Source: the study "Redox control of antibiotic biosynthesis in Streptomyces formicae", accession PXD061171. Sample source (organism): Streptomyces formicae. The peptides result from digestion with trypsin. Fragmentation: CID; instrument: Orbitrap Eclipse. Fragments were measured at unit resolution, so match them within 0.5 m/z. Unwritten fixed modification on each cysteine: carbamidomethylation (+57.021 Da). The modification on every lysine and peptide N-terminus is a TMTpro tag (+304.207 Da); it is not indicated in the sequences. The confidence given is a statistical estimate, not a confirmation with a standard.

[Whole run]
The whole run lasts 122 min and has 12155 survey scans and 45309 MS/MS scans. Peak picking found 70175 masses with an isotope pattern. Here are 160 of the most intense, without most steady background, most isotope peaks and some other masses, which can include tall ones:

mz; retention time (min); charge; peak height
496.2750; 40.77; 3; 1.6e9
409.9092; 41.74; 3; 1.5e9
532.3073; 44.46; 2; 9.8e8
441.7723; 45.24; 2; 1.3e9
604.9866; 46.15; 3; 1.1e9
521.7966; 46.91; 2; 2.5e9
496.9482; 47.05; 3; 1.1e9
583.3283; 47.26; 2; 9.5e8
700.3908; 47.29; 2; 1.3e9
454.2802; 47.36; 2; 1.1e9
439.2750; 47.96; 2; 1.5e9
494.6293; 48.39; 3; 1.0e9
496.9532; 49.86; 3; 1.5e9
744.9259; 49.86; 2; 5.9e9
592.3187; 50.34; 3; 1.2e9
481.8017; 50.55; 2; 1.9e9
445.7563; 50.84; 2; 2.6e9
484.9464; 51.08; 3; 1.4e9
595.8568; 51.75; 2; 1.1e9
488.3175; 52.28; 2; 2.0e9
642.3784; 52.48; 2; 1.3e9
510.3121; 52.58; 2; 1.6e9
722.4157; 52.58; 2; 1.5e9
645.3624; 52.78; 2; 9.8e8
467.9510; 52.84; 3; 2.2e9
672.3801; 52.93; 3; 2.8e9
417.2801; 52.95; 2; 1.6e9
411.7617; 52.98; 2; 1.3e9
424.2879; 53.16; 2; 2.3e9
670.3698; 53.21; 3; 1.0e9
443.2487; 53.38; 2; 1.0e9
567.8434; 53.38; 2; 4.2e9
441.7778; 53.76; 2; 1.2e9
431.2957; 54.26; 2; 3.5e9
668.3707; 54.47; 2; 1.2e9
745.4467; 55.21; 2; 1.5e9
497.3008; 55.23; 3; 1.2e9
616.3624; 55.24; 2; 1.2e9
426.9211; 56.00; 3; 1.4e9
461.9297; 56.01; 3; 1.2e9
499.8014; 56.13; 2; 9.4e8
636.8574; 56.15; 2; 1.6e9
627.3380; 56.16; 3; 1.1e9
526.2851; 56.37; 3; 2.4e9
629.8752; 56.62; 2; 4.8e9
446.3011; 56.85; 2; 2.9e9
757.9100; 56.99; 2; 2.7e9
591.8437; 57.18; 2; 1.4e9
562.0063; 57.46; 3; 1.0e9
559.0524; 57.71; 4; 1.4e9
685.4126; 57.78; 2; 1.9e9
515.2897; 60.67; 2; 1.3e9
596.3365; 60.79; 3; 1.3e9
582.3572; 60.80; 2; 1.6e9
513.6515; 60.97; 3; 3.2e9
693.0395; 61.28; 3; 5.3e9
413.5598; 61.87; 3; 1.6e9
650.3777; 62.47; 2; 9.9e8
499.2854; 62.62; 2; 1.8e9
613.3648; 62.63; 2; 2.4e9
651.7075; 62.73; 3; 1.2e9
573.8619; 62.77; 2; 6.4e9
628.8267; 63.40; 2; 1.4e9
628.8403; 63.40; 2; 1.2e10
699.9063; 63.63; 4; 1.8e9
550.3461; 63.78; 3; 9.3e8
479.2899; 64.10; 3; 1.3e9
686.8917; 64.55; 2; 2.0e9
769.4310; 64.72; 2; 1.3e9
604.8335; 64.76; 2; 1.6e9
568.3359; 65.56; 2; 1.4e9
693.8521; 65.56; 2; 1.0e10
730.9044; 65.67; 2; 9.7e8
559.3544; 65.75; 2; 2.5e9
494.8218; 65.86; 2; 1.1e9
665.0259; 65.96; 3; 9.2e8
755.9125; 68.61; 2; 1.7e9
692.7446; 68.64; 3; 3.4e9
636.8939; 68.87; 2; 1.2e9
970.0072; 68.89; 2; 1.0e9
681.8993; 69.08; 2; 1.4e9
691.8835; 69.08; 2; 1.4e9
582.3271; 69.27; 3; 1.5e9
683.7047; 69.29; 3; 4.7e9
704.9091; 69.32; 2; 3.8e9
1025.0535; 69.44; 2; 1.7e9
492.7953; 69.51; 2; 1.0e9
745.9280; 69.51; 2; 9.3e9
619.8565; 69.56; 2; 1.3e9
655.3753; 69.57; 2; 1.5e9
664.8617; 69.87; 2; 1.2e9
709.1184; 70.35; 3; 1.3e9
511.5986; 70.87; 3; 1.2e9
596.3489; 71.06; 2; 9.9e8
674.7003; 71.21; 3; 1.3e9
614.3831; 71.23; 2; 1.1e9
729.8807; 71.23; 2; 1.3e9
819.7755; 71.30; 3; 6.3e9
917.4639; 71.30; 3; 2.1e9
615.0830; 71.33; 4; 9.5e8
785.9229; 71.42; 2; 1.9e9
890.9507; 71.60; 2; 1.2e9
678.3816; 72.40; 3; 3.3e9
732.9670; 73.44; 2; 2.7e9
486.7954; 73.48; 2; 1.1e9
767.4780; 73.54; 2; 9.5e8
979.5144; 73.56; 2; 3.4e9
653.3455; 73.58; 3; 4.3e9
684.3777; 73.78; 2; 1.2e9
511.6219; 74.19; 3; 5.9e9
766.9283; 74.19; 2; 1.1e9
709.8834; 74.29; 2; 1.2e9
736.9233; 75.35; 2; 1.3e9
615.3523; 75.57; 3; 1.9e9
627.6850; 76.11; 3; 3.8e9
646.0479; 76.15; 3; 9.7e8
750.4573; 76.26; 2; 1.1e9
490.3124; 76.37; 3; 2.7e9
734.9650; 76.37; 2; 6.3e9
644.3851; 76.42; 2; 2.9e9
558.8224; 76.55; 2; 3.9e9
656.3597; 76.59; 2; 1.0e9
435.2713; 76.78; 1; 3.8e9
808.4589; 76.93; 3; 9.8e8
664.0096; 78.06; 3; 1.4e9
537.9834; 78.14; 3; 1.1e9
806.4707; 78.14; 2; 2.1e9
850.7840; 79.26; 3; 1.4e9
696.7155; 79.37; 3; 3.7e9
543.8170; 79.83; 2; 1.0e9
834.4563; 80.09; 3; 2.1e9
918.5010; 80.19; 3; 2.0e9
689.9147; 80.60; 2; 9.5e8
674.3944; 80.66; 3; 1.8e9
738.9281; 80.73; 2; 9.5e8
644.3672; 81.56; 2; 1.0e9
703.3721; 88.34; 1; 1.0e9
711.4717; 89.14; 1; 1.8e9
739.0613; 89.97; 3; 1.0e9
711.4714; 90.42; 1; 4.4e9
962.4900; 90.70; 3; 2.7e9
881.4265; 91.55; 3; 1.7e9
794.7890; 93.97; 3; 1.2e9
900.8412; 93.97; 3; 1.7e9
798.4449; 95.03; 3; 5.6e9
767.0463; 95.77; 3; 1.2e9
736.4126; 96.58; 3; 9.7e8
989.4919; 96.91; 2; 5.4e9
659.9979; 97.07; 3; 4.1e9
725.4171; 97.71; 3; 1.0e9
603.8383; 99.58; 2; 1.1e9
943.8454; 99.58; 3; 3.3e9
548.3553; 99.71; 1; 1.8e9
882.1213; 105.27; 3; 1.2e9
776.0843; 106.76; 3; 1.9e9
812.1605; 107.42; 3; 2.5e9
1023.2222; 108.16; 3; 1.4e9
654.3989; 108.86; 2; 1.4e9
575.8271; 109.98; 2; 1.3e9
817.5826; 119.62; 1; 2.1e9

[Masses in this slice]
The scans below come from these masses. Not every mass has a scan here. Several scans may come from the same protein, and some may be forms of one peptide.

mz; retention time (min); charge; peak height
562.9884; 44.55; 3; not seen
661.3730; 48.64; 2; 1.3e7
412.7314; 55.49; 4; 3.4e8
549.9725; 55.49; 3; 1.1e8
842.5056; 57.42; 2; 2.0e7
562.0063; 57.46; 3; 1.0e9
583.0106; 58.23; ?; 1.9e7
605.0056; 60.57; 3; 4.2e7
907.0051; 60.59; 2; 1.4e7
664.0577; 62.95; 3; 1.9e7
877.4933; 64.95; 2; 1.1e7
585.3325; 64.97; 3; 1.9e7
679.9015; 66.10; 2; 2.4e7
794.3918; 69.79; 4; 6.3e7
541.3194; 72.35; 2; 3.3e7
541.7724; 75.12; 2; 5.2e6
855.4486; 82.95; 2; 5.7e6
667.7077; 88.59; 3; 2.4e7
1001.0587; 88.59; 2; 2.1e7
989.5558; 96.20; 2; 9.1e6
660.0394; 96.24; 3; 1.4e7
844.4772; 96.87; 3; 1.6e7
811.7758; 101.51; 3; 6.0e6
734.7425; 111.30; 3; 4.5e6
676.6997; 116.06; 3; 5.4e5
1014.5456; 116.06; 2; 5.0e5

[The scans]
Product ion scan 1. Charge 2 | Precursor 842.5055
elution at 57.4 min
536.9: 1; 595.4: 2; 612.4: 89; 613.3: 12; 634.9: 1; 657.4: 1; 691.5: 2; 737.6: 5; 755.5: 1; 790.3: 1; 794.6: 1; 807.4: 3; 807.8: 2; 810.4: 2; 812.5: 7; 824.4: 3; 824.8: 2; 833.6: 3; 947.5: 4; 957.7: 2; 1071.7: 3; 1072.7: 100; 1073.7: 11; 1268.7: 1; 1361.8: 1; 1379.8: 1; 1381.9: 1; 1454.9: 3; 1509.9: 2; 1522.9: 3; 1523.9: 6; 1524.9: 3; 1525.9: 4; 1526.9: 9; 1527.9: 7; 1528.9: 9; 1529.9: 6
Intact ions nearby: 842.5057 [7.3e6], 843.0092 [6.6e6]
Peptide: KGYDPVLGAR 99%
Source protein: ATP-dependent Clp protease, ATP-binding subunit ClpC (KY5_4488, A0A291QDC0)
Labelled peaks: b4 at 1072.7; y6 at 612.4; y6 M+1 at 613.3; b4 M+1 at 1073.7; b1 at 737.6; y9 at 947.5; parent-H2O^2 at 833.6; b9 at 1509.9; b3 at 957.7; b7 at 1381.9; b2 at 794.6; b6 at 1268.7

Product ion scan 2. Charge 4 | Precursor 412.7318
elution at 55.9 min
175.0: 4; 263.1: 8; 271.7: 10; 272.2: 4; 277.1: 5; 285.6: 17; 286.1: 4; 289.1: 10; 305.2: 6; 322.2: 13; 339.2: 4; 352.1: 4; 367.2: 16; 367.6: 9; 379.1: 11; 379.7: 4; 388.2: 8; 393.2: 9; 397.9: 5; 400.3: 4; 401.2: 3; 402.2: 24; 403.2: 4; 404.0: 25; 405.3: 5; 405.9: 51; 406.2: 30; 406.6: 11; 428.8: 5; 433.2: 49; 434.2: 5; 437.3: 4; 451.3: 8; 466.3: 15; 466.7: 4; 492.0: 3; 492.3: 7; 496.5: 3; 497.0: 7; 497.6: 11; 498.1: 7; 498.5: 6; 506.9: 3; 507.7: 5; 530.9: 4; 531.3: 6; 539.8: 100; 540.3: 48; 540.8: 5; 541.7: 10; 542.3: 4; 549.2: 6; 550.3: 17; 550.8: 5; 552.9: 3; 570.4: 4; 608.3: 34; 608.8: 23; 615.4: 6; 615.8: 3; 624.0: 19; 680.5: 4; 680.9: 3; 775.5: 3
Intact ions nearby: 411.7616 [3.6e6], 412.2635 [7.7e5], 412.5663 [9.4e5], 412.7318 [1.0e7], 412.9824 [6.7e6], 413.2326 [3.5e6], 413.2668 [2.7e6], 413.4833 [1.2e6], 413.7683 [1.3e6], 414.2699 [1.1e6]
Peptide: QHFRPEFLNR 99%
Source protein: ATP-dependent Clp protease, ATP-binding subunit ClpC (KY5_4488, A0A291QDC0)
Labelled peaks: y8^2 at 539.8; y9^3 at 405.9; b1 at 433.2; y9^2 at 608.3; y3 at 402.2; b7^2 at 624.0; b2^2 at 285.6; b6^2 at 550.3; y7^2 at 466.3; y6-H2O^2 at 379.1; b6-NH3^2 or b6-H2O^2 at 541.7; y2 at 289.1; y6^2 at 388.2; y4 at 549.2; b1 M+1 at 434.2; a1 at 405.3; y3 M+1 at 403.2; b2 at 570.4; y1 at 175.0; a2 at 542.3; y6 at 775.5

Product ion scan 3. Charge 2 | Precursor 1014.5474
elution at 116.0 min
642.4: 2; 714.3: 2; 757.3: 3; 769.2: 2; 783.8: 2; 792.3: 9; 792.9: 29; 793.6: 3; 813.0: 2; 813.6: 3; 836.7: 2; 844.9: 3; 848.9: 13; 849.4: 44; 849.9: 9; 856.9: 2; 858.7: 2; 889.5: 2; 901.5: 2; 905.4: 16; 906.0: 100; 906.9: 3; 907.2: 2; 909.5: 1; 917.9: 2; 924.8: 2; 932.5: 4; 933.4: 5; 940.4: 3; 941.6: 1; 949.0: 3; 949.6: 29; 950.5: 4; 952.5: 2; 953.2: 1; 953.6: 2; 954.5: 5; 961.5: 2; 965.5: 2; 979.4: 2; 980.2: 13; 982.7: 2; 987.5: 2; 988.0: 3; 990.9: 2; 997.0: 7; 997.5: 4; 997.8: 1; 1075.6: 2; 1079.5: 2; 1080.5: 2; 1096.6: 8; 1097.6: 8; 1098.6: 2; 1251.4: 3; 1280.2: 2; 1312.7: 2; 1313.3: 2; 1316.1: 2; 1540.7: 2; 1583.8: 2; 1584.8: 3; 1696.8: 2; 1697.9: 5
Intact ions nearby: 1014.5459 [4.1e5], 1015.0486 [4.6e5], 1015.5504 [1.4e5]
Peptide: ALAEFLFGDEDALISL 90%
Source protein: ATP-dependent Clp protease, ATP-binding subunit ClpC (KY5_4488, A0A291QDC0)
Labelled peaks: b6 at 949.6; b7 at 1096.6; b6 M+1 at 950.5; y9 at 932.5

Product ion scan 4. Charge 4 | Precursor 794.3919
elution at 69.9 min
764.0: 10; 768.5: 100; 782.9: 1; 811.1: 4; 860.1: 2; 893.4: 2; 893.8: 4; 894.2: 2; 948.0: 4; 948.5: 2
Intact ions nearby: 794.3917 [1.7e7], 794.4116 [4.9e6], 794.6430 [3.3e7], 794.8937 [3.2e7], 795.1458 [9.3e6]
Peptide: unassigned

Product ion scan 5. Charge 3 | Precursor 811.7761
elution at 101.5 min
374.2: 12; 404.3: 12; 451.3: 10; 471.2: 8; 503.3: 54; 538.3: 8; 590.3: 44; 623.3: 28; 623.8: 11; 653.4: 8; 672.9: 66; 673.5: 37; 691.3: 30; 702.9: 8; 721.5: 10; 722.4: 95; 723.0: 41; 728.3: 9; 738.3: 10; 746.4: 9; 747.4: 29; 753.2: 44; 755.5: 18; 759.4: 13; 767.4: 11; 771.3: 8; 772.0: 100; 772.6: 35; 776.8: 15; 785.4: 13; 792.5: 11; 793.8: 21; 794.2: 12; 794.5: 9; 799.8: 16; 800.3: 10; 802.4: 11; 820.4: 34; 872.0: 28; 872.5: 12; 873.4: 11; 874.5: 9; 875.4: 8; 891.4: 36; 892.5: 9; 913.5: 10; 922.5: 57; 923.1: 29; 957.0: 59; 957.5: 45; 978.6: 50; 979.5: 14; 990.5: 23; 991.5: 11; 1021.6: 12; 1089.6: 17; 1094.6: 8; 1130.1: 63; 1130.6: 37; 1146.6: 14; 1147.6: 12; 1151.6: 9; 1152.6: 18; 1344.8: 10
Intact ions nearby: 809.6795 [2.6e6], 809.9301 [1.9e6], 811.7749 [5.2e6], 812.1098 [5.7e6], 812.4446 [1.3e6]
Peptide: VPYAGWPVAVVVAETSEQAR 99%
Source protein: Periplasmic aromatic aldehyde oxidoreductase, molybdenum binding subunit YagR (KY5_0465c, A0A291Q1S9)
Labelled peaks: b12^2 at 772.0; b11^2 at 722.4; b10^2 at 672.9; b19^2 at 1130.1; b16-H2O^2 at 957.0; b15^2 at 922.5; y4 at 503.3; b6 at 978.6; y5 at 590.3; y8 at 891.4; y7 at 820.4; y6 at 691.3; b14^2 at 872.0; y9 at 990.5; y10 at 1089.6; b6 M+1 at 979.5; b1 at 404.3; y3 at 374.2; b17-H2O^2 at 1021.6; b5 at 792.5; y7-H2O at 802.4; y9 M+1 at 991.5; b10 at 1344.8; b15-H2O^2 at 913.5; y14^2 at 728.3; y8 M+1 at 892.5; b18^2 at 1094.6; b7^2 at 538.3

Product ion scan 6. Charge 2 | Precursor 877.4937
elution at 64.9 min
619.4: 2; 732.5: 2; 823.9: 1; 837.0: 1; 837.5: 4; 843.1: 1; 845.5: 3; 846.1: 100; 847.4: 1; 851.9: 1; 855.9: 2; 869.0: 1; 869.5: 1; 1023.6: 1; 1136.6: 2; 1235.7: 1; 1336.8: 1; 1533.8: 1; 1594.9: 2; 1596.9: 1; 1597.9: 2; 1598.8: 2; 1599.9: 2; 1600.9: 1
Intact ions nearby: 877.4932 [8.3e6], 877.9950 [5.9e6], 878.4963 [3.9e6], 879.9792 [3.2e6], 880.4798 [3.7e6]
Peptide: NTVIIM[Oxidation]TTNLGTR 90%
Source protein: ATP-dependent Clp protease, ATP-binding subunit ClpC (KY5_4488, A0A291QDC0)
Labelled peaks: b5 at 845.5

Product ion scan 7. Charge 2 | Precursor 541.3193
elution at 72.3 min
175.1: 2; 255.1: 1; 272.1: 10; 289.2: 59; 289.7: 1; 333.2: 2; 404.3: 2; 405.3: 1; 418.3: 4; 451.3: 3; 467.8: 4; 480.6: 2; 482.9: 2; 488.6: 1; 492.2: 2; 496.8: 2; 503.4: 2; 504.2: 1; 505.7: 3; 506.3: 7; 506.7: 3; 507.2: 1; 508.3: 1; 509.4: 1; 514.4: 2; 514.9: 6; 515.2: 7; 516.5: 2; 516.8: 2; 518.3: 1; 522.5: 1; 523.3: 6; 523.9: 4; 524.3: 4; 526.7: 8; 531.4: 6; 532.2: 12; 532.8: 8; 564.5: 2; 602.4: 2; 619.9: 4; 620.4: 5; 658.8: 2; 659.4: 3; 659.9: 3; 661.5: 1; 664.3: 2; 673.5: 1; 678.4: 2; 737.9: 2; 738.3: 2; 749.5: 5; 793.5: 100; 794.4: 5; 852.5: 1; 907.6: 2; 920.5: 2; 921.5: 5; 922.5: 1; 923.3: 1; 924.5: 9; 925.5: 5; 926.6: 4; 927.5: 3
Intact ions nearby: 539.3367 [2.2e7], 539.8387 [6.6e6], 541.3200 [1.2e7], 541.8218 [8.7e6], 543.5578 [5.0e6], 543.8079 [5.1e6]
Peptide: LLFDGGR 95%
Source protein: NUDIX domain-containing protein (J4032_20695, A0ABY3WST6)
Labelled peaks: b4 at 793.5; y3 at 289.2; parent-H2O^2 at 532.2; y3-NH3 at 272.1; b2 at 531.4; b4 M+1 at 794.4; b1 at 418.3; b3 at 678.4; y1 at 175.1; b6 at 907.6; y6 at 664.3

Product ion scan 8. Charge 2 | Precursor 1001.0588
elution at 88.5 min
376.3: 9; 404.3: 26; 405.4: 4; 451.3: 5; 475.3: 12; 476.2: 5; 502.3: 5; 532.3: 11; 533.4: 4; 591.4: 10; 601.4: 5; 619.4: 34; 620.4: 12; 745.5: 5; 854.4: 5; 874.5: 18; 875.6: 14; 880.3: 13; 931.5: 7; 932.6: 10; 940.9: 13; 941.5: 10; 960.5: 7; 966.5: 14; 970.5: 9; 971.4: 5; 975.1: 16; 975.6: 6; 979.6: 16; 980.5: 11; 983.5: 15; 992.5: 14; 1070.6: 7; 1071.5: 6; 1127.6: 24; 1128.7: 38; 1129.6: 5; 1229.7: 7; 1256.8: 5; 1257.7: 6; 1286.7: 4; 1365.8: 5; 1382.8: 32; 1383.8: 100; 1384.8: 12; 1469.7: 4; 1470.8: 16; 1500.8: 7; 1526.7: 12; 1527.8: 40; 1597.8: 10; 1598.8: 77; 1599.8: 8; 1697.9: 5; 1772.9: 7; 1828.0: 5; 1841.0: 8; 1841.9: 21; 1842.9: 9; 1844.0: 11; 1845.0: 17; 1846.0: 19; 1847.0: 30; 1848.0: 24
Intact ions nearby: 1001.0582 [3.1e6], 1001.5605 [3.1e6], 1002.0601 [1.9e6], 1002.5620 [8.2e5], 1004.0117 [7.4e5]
Peptide: VAGSPGTPVWNELLTR 99%
Source protein: SgaA-like protein (KY5_5982c, A0A291QGR2)
Labelled peaks: b4 at 619.4; y12 at 1382.8; b1 at 404.3; y9 at 1127.6; b7 at 874.5; b4 M+1 at 620.4; b2 at 475.3; y14 at 1526.7; b3 at 532.3; y15 at 1597.8; a4 at 591.4; a1 at 376.3; b9 at 1070.6; y7 at 931.5; b9 M+1 at 1071.5; b4-H2O at 601.4; y12-NH3 at 1365.8; y4 at 502.3; b10 at 1256.8; b2 M+1 at 476.2; b3 M+1 at 533.4; y13 at 1469.7; b1 M+1 at 405.4

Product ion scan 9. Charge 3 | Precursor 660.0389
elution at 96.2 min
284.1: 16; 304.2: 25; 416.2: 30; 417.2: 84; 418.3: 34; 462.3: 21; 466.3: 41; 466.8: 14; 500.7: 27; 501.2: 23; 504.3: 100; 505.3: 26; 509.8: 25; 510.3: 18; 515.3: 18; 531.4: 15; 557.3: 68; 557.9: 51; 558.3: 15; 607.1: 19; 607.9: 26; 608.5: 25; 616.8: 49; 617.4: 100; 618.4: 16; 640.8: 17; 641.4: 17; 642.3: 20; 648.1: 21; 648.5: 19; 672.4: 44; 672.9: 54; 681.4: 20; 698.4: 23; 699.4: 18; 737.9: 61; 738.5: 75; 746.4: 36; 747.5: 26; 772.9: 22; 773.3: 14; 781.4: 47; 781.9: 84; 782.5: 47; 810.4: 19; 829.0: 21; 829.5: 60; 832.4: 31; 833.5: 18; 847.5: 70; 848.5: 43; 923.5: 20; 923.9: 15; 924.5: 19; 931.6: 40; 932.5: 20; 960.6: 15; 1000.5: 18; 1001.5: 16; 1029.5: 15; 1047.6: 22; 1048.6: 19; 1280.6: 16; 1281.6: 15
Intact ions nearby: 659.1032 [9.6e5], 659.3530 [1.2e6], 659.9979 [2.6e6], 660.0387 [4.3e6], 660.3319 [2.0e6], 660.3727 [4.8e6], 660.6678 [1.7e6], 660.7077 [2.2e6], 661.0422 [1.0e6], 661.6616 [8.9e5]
Peptide: LLEDGVSLTELSIER 99%
Source protein: Transcriptional regulator, TetR family (KY5_2252c, A0A291Q654)
Labelled peaks: y4 at 504.3; y5 at 617.4; b12^2 at 781.9; y3 at 417.2; y7 at 847.5; b8-H2O^2 at 557.3; b11^2 at 737.9; b9^2 at 616.8; b10-H2O^2 at 672.4; y7 M+1 at 848.5; b6 at 931.6; y6 at 746.4; b5 at 832.4; b9-H2O^2 at 607.9; y4 M+1 at 505.3; y2 at 304.2; b7^2 at 509.8; y9 at 1047.6; b13-H2O^2 at 829.0; b6 M+1 at 932.5; b10^2 at 681.4; y9 M+1 at 1048.6; b5 M+1 at 833.5; y5 M+1 at 618.4; y9-H2O at 1029.5; y8 at 960.6; b2 at 531.4

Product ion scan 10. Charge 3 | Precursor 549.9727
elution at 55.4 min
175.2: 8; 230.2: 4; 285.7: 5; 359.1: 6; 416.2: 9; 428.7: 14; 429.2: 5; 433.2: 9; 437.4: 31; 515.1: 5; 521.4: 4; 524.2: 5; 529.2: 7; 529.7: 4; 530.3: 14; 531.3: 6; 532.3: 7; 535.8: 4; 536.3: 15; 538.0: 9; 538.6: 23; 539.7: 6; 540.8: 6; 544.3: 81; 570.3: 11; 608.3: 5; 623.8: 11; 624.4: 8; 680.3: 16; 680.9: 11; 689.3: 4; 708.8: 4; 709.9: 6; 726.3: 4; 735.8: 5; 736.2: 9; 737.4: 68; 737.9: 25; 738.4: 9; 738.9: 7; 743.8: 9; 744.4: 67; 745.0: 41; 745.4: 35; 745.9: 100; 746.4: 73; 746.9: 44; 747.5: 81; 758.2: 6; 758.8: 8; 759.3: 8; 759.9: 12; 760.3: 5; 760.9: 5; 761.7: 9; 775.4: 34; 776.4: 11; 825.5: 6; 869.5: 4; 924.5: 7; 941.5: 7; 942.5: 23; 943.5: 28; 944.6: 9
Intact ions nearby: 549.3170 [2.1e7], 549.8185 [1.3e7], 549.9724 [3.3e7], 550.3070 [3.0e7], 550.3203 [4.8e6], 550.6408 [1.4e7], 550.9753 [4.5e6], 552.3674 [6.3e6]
The same neutral mass as scan 2, at another charge and at about the same time. Recurring here: that scan's b1, b2, b2^2, b7^2, y1, y6 and y9^2.
Peptide: QHFRPEFLNR 99%
Source protein: ATP-dependent Clp protease, ATP-binding subunit ClpC (KY5_4488, A0A291QDC0)
Labelled peaks: parent-H2O^3 at 544.3; b9^2 at 737.4; y6 at 775.4; b4^2 at 437.4; b8^2 at 680.3; b7^2 at 623.8; y6 M+1 at 776.4; b2 at 570.3; b1 at 433.2; y1 at 175.2; y4-NH3 at 532.3; y9^2 at 608.3; b2^2 at 285.7; a3 at 689.3

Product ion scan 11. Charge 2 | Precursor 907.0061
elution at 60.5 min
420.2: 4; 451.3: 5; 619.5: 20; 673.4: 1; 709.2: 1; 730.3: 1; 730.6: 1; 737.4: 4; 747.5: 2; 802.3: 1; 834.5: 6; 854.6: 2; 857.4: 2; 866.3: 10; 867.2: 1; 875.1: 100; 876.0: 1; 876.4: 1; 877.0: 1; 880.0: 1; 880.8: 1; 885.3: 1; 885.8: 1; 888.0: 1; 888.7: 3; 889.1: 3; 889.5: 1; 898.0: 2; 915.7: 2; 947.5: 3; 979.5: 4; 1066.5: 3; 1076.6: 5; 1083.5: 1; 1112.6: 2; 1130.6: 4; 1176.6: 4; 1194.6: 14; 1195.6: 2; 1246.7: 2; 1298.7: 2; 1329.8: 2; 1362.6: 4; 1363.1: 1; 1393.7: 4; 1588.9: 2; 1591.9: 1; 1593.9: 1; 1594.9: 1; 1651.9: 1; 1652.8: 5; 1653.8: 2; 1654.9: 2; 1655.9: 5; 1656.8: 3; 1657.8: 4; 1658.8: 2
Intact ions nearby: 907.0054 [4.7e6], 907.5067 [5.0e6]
Peptide: DM[Oxidation]GIELSQPAK 99%
Source protein: ATP-dependent Clp protease, ATP-binding subunit ClpC (KY5_4488, A0A291QDC0)
Labelled peaks: y3 at 619.5; b8 at 1194.6; b5 at 866.3; y5 at 834.5; y7 at 1076.6; y1 at 451.3; b8-H2O at 1176.6; y10 at 1393.7; b6 at 979.5; b1 at 420.2; b4 at 737.4; b10 at 1362.6; b7 at 1066.5; y6 at 947.5; b8 M+1 at 1195.6; parent-H2O^2 at 898.0; y4 at 747.5; b5 M+1 at 867.2

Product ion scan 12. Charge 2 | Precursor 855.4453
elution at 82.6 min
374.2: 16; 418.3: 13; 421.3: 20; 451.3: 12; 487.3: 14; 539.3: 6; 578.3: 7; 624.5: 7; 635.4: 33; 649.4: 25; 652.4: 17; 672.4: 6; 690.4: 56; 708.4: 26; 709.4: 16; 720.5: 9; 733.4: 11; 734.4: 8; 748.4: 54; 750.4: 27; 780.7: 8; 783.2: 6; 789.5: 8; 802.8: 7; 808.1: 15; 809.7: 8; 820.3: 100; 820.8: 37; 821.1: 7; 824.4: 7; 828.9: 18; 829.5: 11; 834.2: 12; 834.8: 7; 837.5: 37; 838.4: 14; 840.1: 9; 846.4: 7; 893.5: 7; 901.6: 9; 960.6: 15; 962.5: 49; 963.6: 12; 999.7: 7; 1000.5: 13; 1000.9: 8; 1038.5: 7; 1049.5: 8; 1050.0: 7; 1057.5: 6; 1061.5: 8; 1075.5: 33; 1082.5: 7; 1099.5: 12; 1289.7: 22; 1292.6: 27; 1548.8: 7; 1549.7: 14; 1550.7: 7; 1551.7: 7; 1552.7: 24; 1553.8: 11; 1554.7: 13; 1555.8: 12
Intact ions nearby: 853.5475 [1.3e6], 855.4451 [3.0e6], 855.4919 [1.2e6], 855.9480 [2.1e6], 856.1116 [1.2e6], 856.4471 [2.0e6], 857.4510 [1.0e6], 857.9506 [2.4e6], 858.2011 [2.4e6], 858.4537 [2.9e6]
Peptide: LCAVPDDVDVFR 99%
Source protein: Signal transduction response regulator (KY5_2257c, A0A291Q709)
Labelled peaks: b4 at 748.4; y8 at 962.5; b7 at 1075.5; y5 at 635.4; y11 at 1292.6; y6 at 750.4; b3 at 649.4; b9 at 1289.7; y3 at 421.3; b6 at 960.6; b1 at 418.3; y8 M+1 at 963.6; y6-NH3 at 733.4; a4 at 720.5; y9 at 1061.5; b2 at 578.3; b7-H2O at 1057.5

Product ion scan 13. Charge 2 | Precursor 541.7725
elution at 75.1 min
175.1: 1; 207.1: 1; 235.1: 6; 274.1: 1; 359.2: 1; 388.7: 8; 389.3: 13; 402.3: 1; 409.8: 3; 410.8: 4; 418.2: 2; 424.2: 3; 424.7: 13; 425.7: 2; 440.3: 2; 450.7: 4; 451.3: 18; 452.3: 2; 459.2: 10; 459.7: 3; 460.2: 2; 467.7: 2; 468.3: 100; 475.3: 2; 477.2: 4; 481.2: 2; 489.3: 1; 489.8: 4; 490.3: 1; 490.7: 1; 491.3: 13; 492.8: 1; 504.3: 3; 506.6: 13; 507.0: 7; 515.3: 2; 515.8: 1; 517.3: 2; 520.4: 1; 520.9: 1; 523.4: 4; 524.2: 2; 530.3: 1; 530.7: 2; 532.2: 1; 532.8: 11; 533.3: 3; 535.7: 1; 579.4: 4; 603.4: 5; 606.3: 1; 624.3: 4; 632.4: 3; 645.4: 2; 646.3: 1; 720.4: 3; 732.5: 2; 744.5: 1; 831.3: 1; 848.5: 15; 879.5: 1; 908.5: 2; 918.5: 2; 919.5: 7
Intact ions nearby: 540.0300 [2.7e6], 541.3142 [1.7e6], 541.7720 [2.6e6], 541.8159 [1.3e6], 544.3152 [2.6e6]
Peptide: unidentified

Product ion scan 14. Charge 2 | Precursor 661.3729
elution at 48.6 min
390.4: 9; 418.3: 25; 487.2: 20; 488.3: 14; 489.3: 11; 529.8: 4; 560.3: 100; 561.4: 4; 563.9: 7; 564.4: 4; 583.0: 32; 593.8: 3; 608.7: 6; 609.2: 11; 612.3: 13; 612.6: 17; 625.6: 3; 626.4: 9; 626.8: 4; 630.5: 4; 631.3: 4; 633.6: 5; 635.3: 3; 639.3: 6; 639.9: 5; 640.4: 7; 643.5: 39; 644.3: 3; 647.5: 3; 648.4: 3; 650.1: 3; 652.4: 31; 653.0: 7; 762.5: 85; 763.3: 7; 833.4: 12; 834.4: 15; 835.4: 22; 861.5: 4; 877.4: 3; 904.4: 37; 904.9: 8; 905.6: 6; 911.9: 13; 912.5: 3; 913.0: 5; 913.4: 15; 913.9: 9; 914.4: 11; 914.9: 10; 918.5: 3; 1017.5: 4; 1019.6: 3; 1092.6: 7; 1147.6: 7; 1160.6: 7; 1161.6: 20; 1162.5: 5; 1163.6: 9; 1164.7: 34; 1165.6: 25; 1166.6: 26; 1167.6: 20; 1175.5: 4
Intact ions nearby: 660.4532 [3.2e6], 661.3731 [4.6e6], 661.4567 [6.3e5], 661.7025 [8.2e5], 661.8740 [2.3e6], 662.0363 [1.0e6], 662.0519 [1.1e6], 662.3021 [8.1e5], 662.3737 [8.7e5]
Peptide: IAASDVGTGAR 99%
Source protein: Periplasmic aromatic aldehyde oxidoreductase, molybdenum binding subunit YagR (KY5_0465c, A0A291Q1S9)
Labelled peaks: y6 at 560.3; y8 or b5 at 762.5; y10 at 904.4; parent-H2O^2 at 652.4; b1 at 418.3; y9 at 833.4; b2 at 489.3; a1 at 390.4; b10 at 1147.6; y6 M+1 at 561.4; b6 at 861.5; b4 at 647.5; b7 at 918.5; b8 at 1019.6

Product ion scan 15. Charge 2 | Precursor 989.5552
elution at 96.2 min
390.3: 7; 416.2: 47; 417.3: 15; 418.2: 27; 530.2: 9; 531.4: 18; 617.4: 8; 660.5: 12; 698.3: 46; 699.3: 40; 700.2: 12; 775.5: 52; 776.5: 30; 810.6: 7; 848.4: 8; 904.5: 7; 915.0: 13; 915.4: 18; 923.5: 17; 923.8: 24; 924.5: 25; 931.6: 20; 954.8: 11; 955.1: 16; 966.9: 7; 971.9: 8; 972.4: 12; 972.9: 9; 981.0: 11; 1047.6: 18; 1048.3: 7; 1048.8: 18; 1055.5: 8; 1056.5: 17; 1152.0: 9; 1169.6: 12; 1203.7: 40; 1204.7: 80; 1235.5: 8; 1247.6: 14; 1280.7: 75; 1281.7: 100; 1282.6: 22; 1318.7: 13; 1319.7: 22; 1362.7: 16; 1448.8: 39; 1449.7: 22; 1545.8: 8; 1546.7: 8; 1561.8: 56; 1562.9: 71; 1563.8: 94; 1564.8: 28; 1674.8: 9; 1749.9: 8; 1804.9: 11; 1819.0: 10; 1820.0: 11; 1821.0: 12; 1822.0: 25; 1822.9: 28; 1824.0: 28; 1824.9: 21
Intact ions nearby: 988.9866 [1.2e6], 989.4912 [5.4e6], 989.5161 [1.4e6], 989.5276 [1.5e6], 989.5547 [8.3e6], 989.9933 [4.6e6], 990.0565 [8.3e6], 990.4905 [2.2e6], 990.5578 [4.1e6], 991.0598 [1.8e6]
The same neutral mass as scan 9, at another charge and at about the same time. Shared peaks include scan 9's b2, b6, y3, y5 and y9.
Peptide: LLEDGVSLTELSIER 98%
Source protein: Transcriptional regulator, TetR family (KY5_2252c, A0A291Q654)
Labelled peaks: b12 at 1561.8; b4 at 775.5; y11 at 1203.7; b4 M+1 at 776.5; b1 at 418.2; b6 at 931.6; b2 at 531.4; y9 at 1047.6; y3 at 417.3; y12 at 1318.7; b3 at 660.5; b13 at 1674.8; y5 at 617.4; a1 at 390.3

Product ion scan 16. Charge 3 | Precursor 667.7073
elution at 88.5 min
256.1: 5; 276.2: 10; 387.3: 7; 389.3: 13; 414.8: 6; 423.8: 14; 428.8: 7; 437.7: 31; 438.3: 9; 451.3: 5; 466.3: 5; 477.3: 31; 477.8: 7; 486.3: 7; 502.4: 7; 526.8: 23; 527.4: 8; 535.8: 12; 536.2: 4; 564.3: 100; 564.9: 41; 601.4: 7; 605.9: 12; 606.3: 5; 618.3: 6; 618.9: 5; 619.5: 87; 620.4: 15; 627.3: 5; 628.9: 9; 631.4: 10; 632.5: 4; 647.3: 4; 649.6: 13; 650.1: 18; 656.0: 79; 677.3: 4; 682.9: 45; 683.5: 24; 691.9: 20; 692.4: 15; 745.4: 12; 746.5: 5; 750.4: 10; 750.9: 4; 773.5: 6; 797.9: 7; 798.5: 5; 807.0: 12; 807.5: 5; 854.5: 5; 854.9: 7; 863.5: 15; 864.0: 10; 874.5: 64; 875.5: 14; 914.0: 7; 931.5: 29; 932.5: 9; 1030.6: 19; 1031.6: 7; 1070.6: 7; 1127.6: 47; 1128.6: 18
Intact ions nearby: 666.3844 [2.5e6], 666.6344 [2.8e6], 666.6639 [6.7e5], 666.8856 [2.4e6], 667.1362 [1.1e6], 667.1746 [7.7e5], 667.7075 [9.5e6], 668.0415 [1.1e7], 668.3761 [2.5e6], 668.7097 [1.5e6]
The same neutral mass as scan 8, at another charge and at about the same time. Shared peaks include scan 8's b4, b7, b9, y4, y7 and y9.
Peptide: VAGSPGTPVWNELLTR 99%
Source protein: SgaA-like protein (KY5_5982c, A0A291QGR2)
Labelled peaks: y9^2 at 564.3; b4 at 619.5; b7 at 874.5; y9 at 1127.6; y12-H2O^2 at 682.9; b8-H2O^2 at 477.3; b7^2 at 437.7; y7 at 931.5; b9-H2O^2 at 526.8; y12^2 at 691.9; y8 at 1030.6; y9 M+1 at 1128.6; b14^2 at 863.5; b4 M+1 at 620.4; b7 M+1 at 875.5; y3 at 389.3; y6 at 745.4; b9^2 at 535.8; y10-H2O^2 at 605.9; b13^2 at 807.0; y5 at 631.4; y2 at 276.2; b12^2 at 750.4; b10^2 at 628.9; y7 M+1 at 932.5; y4 at 502.4; y8 M+1 at 1031.6; b8^2 at 486.3; b4-H2O at 601.4; b15^2 at 914.0; b9 at 1070.6; b6 at 773.5; b14-H2O^2 at 854.5; y6 M+1 at 746.5; y7^2 at 466.3; y5 M+1 at 632.5

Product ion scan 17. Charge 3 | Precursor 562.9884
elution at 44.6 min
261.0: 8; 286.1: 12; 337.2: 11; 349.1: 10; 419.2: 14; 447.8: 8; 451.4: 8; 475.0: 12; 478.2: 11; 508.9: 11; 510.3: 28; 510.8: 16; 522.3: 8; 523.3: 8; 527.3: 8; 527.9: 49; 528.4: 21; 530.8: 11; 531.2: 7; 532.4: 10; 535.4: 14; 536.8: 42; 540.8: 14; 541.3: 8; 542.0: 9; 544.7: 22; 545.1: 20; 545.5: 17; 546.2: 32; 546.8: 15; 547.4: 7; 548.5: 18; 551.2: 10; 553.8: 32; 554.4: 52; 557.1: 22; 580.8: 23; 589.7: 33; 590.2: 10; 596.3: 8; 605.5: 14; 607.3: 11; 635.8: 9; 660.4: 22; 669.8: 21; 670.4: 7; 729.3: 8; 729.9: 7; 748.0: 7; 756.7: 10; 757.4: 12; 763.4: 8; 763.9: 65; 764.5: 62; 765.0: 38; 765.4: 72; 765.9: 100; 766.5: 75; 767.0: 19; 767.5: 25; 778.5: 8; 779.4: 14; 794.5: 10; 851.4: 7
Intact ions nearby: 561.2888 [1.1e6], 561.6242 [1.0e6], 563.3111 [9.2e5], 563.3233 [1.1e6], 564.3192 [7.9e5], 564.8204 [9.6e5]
Peptide: KLTEEESSR 50%
Source protein: ATP-dependent Clp protease, ATP-binding subunit ClpC (KY5_4488, A0A291QDC0), if the peptide is right
Labelled peaks: parent-H2O^3 at 557.1; b6^2 at 669.8; y7^2 at 419.2; b5^2 at 605.5; b4^2 at 540.8; y4 at 478.2; y5 at 607.3; y3 at 349.1; b8-H2O^2 at 748.0

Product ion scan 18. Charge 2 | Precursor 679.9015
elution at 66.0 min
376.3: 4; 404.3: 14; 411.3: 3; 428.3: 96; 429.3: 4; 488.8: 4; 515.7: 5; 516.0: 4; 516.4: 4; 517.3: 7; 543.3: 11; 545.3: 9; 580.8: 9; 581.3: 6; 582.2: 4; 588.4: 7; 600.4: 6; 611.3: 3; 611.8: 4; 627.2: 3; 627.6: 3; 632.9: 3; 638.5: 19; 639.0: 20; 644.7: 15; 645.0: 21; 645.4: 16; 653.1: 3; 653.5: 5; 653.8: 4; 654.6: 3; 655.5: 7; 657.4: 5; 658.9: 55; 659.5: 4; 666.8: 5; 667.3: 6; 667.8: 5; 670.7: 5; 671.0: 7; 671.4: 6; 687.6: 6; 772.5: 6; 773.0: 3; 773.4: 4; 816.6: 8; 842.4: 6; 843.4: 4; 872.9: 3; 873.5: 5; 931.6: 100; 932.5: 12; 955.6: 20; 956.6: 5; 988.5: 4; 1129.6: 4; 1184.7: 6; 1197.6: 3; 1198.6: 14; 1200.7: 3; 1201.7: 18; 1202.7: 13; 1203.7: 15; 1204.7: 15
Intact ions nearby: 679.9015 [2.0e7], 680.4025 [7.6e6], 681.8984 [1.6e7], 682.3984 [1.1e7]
Peptide: VLAVEDGPVR 99%
Source protein: Periplasmic aromatic aldehyde oxidoreductase, molybdenum binding subunit YagR (KY5_0465c, A0A291Q1S9)
Labelled peaks: b6 at 931.6; y4 at 428.3; y9 at 955.6; b1 at 404.3; b6 M+1 at 932.5; y5 at 543.3; b5 at 816.6; b2 at 517.3; b3 at 588.4; parent-H2O^2 at 671.0; b4 at 687.6; b9 at 1184.7; y8 at 842.4; y9 M+1 at 956.6; y4 M+1 at 429.3; a1 at 376.3; a4 at 659.5; y4-NH3 at 411.3

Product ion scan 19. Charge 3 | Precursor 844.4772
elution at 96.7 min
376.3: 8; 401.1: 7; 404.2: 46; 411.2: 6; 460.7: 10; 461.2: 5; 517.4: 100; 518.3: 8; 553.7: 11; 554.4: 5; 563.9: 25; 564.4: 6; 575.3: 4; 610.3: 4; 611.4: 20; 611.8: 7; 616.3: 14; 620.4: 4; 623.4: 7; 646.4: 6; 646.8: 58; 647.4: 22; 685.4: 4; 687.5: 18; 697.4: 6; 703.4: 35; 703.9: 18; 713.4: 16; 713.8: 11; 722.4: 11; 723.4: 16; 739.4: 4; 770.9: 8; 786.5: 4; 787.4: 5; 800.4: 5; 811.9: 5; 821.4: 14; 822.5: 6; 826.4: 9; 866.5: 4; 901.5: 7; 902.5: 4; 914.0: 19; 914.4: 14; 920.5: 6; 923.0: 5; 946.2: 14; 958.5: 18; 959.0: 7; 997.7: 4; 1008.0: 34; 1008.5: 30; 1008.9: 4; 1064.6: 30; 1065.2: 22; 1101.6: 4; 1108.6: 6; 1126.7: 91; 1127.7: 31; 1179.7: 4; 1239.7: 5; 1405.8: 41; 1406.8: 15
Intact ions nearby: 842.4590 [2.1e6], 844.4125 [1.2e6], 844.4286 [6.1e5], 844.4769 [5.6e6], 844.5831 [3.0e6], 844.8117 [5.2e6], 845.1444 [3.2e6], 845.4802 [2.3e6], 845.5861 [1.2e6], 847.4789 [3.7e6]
Peptide: NGVFVVDADALPQTIAVIQTR 99%
Source protein: Glycine dehydrogenase (decarboxylating) (gcvP, A0A291Q3R1)
Labelled peaks: y4 at 517.4; y10 at 1126.7; b10^2 at 646.8; y3 at 404.2; b11 at 1405.8; b11^2 at 703.4; b17^2 at 1008.0; y10 M+1 at 1127.7; b18^2 at 1064.6; y10^2 at 563.9; y11-H2O^2 or b9^2 at 611.4; b15-H2O^2 at 914.0; y6 at 687.5; b16^2 at 958.5; y13^2 at 713.4; b11 M+1 at 1406.8; b5 at 821.4; y5 at 616.3; b4 at 722.4; y4 M+1 at 518.3; y8 at 901.5; b6 at 920.5; b5 M+1 at 822.5; b15^2 at 923.0; y7 at 800.4; y11 at 1239.7; b14^2 at 866.5; b3 at 575.3; y11^2 at 620.4

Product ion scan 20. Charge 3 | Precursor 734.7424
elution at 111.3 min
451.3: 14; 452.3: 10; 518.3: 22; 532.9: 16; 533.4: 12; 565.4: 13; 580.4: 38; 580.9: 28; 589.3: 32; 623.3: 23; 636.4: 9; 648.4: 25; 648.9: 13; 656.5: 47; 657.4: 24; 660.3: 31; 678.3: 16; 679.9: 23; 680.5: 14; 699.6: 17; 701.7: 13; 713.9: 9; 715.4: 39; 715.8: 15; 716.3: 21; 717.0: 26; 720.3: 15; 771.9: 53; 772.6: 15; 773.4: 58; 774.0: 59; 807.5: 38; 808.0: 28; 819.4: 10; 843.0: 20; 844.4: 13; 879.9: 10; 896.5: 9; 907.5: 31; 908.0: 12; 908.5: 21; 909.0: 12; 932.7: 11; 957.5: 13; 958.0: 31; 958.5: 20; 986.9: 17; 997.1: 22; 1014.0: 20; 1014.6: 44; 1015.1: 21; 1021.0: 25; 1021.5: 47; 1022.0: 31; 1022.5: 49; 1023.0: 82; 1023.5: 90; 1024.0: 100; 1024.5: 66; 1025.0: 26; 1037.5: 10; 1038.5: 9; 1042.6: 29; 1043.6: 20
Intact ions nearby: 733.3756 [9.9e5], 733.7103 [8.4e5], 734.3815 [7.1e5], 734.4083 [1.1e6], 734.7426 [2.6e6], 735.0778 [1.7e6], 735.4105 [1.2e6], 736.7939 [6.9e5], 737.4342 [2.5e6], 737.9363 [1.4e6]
Peptide: CTDLLPQLLALAADEVR 90%
Source protein: Lipase/acylhydrolase, putative (KY5_1152c, A0A291Q330)
Labelled peaks: y7 at 773.4; b11^2 at 771.9; b16^2 at 1014.6; b10^2 at 715.4; b12^2 at 807.5; y5 at 589.3; b5 at 907.5; y6 at 660.3; y12^2 at 648.4; b8^2 at 623.3; b9^2 at 679.9; y4 at 518.3; b13^2 at 843.0; y8 at 844.4; y9 at 957.5

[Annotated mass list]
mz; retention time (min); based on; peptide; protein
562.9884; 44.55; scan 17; KLTEEESSR (only a guess); ATP-dependent Clp protease, ATP-binding subunit ClpC (A0A291QDC0), if the peptide is right
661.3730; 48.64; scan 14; IAASDVGTGAR; Periplasmic aromatic aldehyde oxidoreductase, molybdenum binding subunit YagR (A0A291Q1S9)
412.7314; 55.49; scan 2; QHFRPEFLNR; ATP-dependent Clp protease, ATP-binding subunit ClpC (A0A291QDC0)
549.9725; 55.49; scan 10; QHFRPEFLNR; ATP-dependent Clp protease, ATP-binding subunit ClpC (A0A291QDC0)
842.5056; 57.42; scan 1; KGYDPVLGAR; ATP-dependent Clp protease, ATP-binding subunit ClpC (A0A291QDC0)
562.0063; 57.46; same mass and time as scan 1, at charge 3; KGYDPVLGAR; ATP-dependent Clp protease, ATP-binding subunit ClpC (A0A291QDC0)
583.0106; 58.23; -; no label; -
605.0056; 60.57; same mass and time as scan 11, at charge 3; DM[Oxidation]GIELSQPAK; ATP-dependent Clp protease, ATP-binding subunit ClpC (A0A291QDC0)
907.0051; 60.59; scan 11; DM[Oxidation]GIELSQPAK; ATP-dependent Clp protease, ATP-binding subunit ClpC (A0A291QDC0)
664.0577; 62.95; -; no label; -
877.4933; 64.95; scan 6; NTVIIM[Oxidation]TTNLGTR; ATP-dependent Clp protease, ATP-binding subunit ClpC (A0A291QDC0)
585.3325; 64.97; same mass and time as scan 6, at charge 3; NTVIIM[Oxidation]TTNLGTR; ATP-dependent Clp protease, ATP-binding subunit ClpC (A0A291QDC0)
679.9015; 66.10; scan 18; VLAVEDGPVR; Periplasmic aromatic aldehyde oxidoreductase, molybdenum binding subunit YagR (A0A291Q1S9)
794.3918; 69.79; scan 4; no label; -
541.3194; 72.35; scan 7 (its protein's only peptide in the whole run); LLFDGGR; NUDIX domain-containing protein (A0ABY3WST6) (rests on one peptide)
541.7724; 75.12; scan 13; no label; -
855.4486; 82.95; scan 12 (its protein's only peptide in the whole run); LCAVPDDVDVFR; Signal transduction response regulator (A0A291Q709) (rests on one peptide)
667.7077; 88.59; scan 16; VAGSPGTPVWNELLTR; SgaA-like protein (A0A291QGR2)
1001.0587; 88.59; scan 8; VAGSPGTPVWNELLTR; SgaA-like protein (A0A291QGR2)
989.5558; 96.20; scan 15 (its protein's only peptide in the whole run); LLEDGVSLTELSIER; Transcriptional regulator, TetR family (A0A291Q654) (rests on one peptide)
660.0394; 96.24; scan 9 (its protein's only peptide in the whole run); LLEDGVSLTELSIER; Transcriptional regulator, TetR family (A0A291Q654) (rests on one peptide)
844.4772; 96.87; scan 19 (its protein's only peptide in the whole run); NGVFVVDADALPQTIAVIQTR; gcvP (rests on one peptide)
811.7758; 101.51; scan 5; VPYAGWPVAVVVAETSEQAR; Periplasmic aromatic aldehyde oxidoreductase, molybdenum binding subunit YagR (A0A291Q1S9)
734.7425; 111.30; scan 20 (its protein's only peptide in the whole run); CTDLLPQLLALAADEVR; Lipase/acylhydrolase, putative (A0A291Q330) (rests on one peptide)
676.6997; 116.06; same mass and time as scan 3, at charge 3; ALAEFLFGDEDALISL; ATP-dependent Clp protease, ATP-binding subunit ClpC (A0A291QDC0)
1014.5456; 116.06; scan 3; ALAEFLFGDEDALISL; ATP-dependent Clp protease, ATP-binding subunit ClpC (A0A291QDC0)

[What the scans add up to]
- Scans 1, 2, 3, 6, 10 and 11: 5 peptides of ATP-dependent Clp protease, ATP-binding subunit ClpC (KY5_4488, A0A291QDC0). These scans cover residues 561-576, 655-667, 700-709, 743-753 and 759-768 of its 842 residues. Scan 17 may belong here too.
- Scans 5, 14 and 18: 3 peptides of Periplasmic aromatic aldehyde oxidoreductase, molybdenum binding subunit YagR (KY5_0465c, A0A291Q1S9). These scans cover residues 57-66, 105-124 and 466-476 of its 713 residues.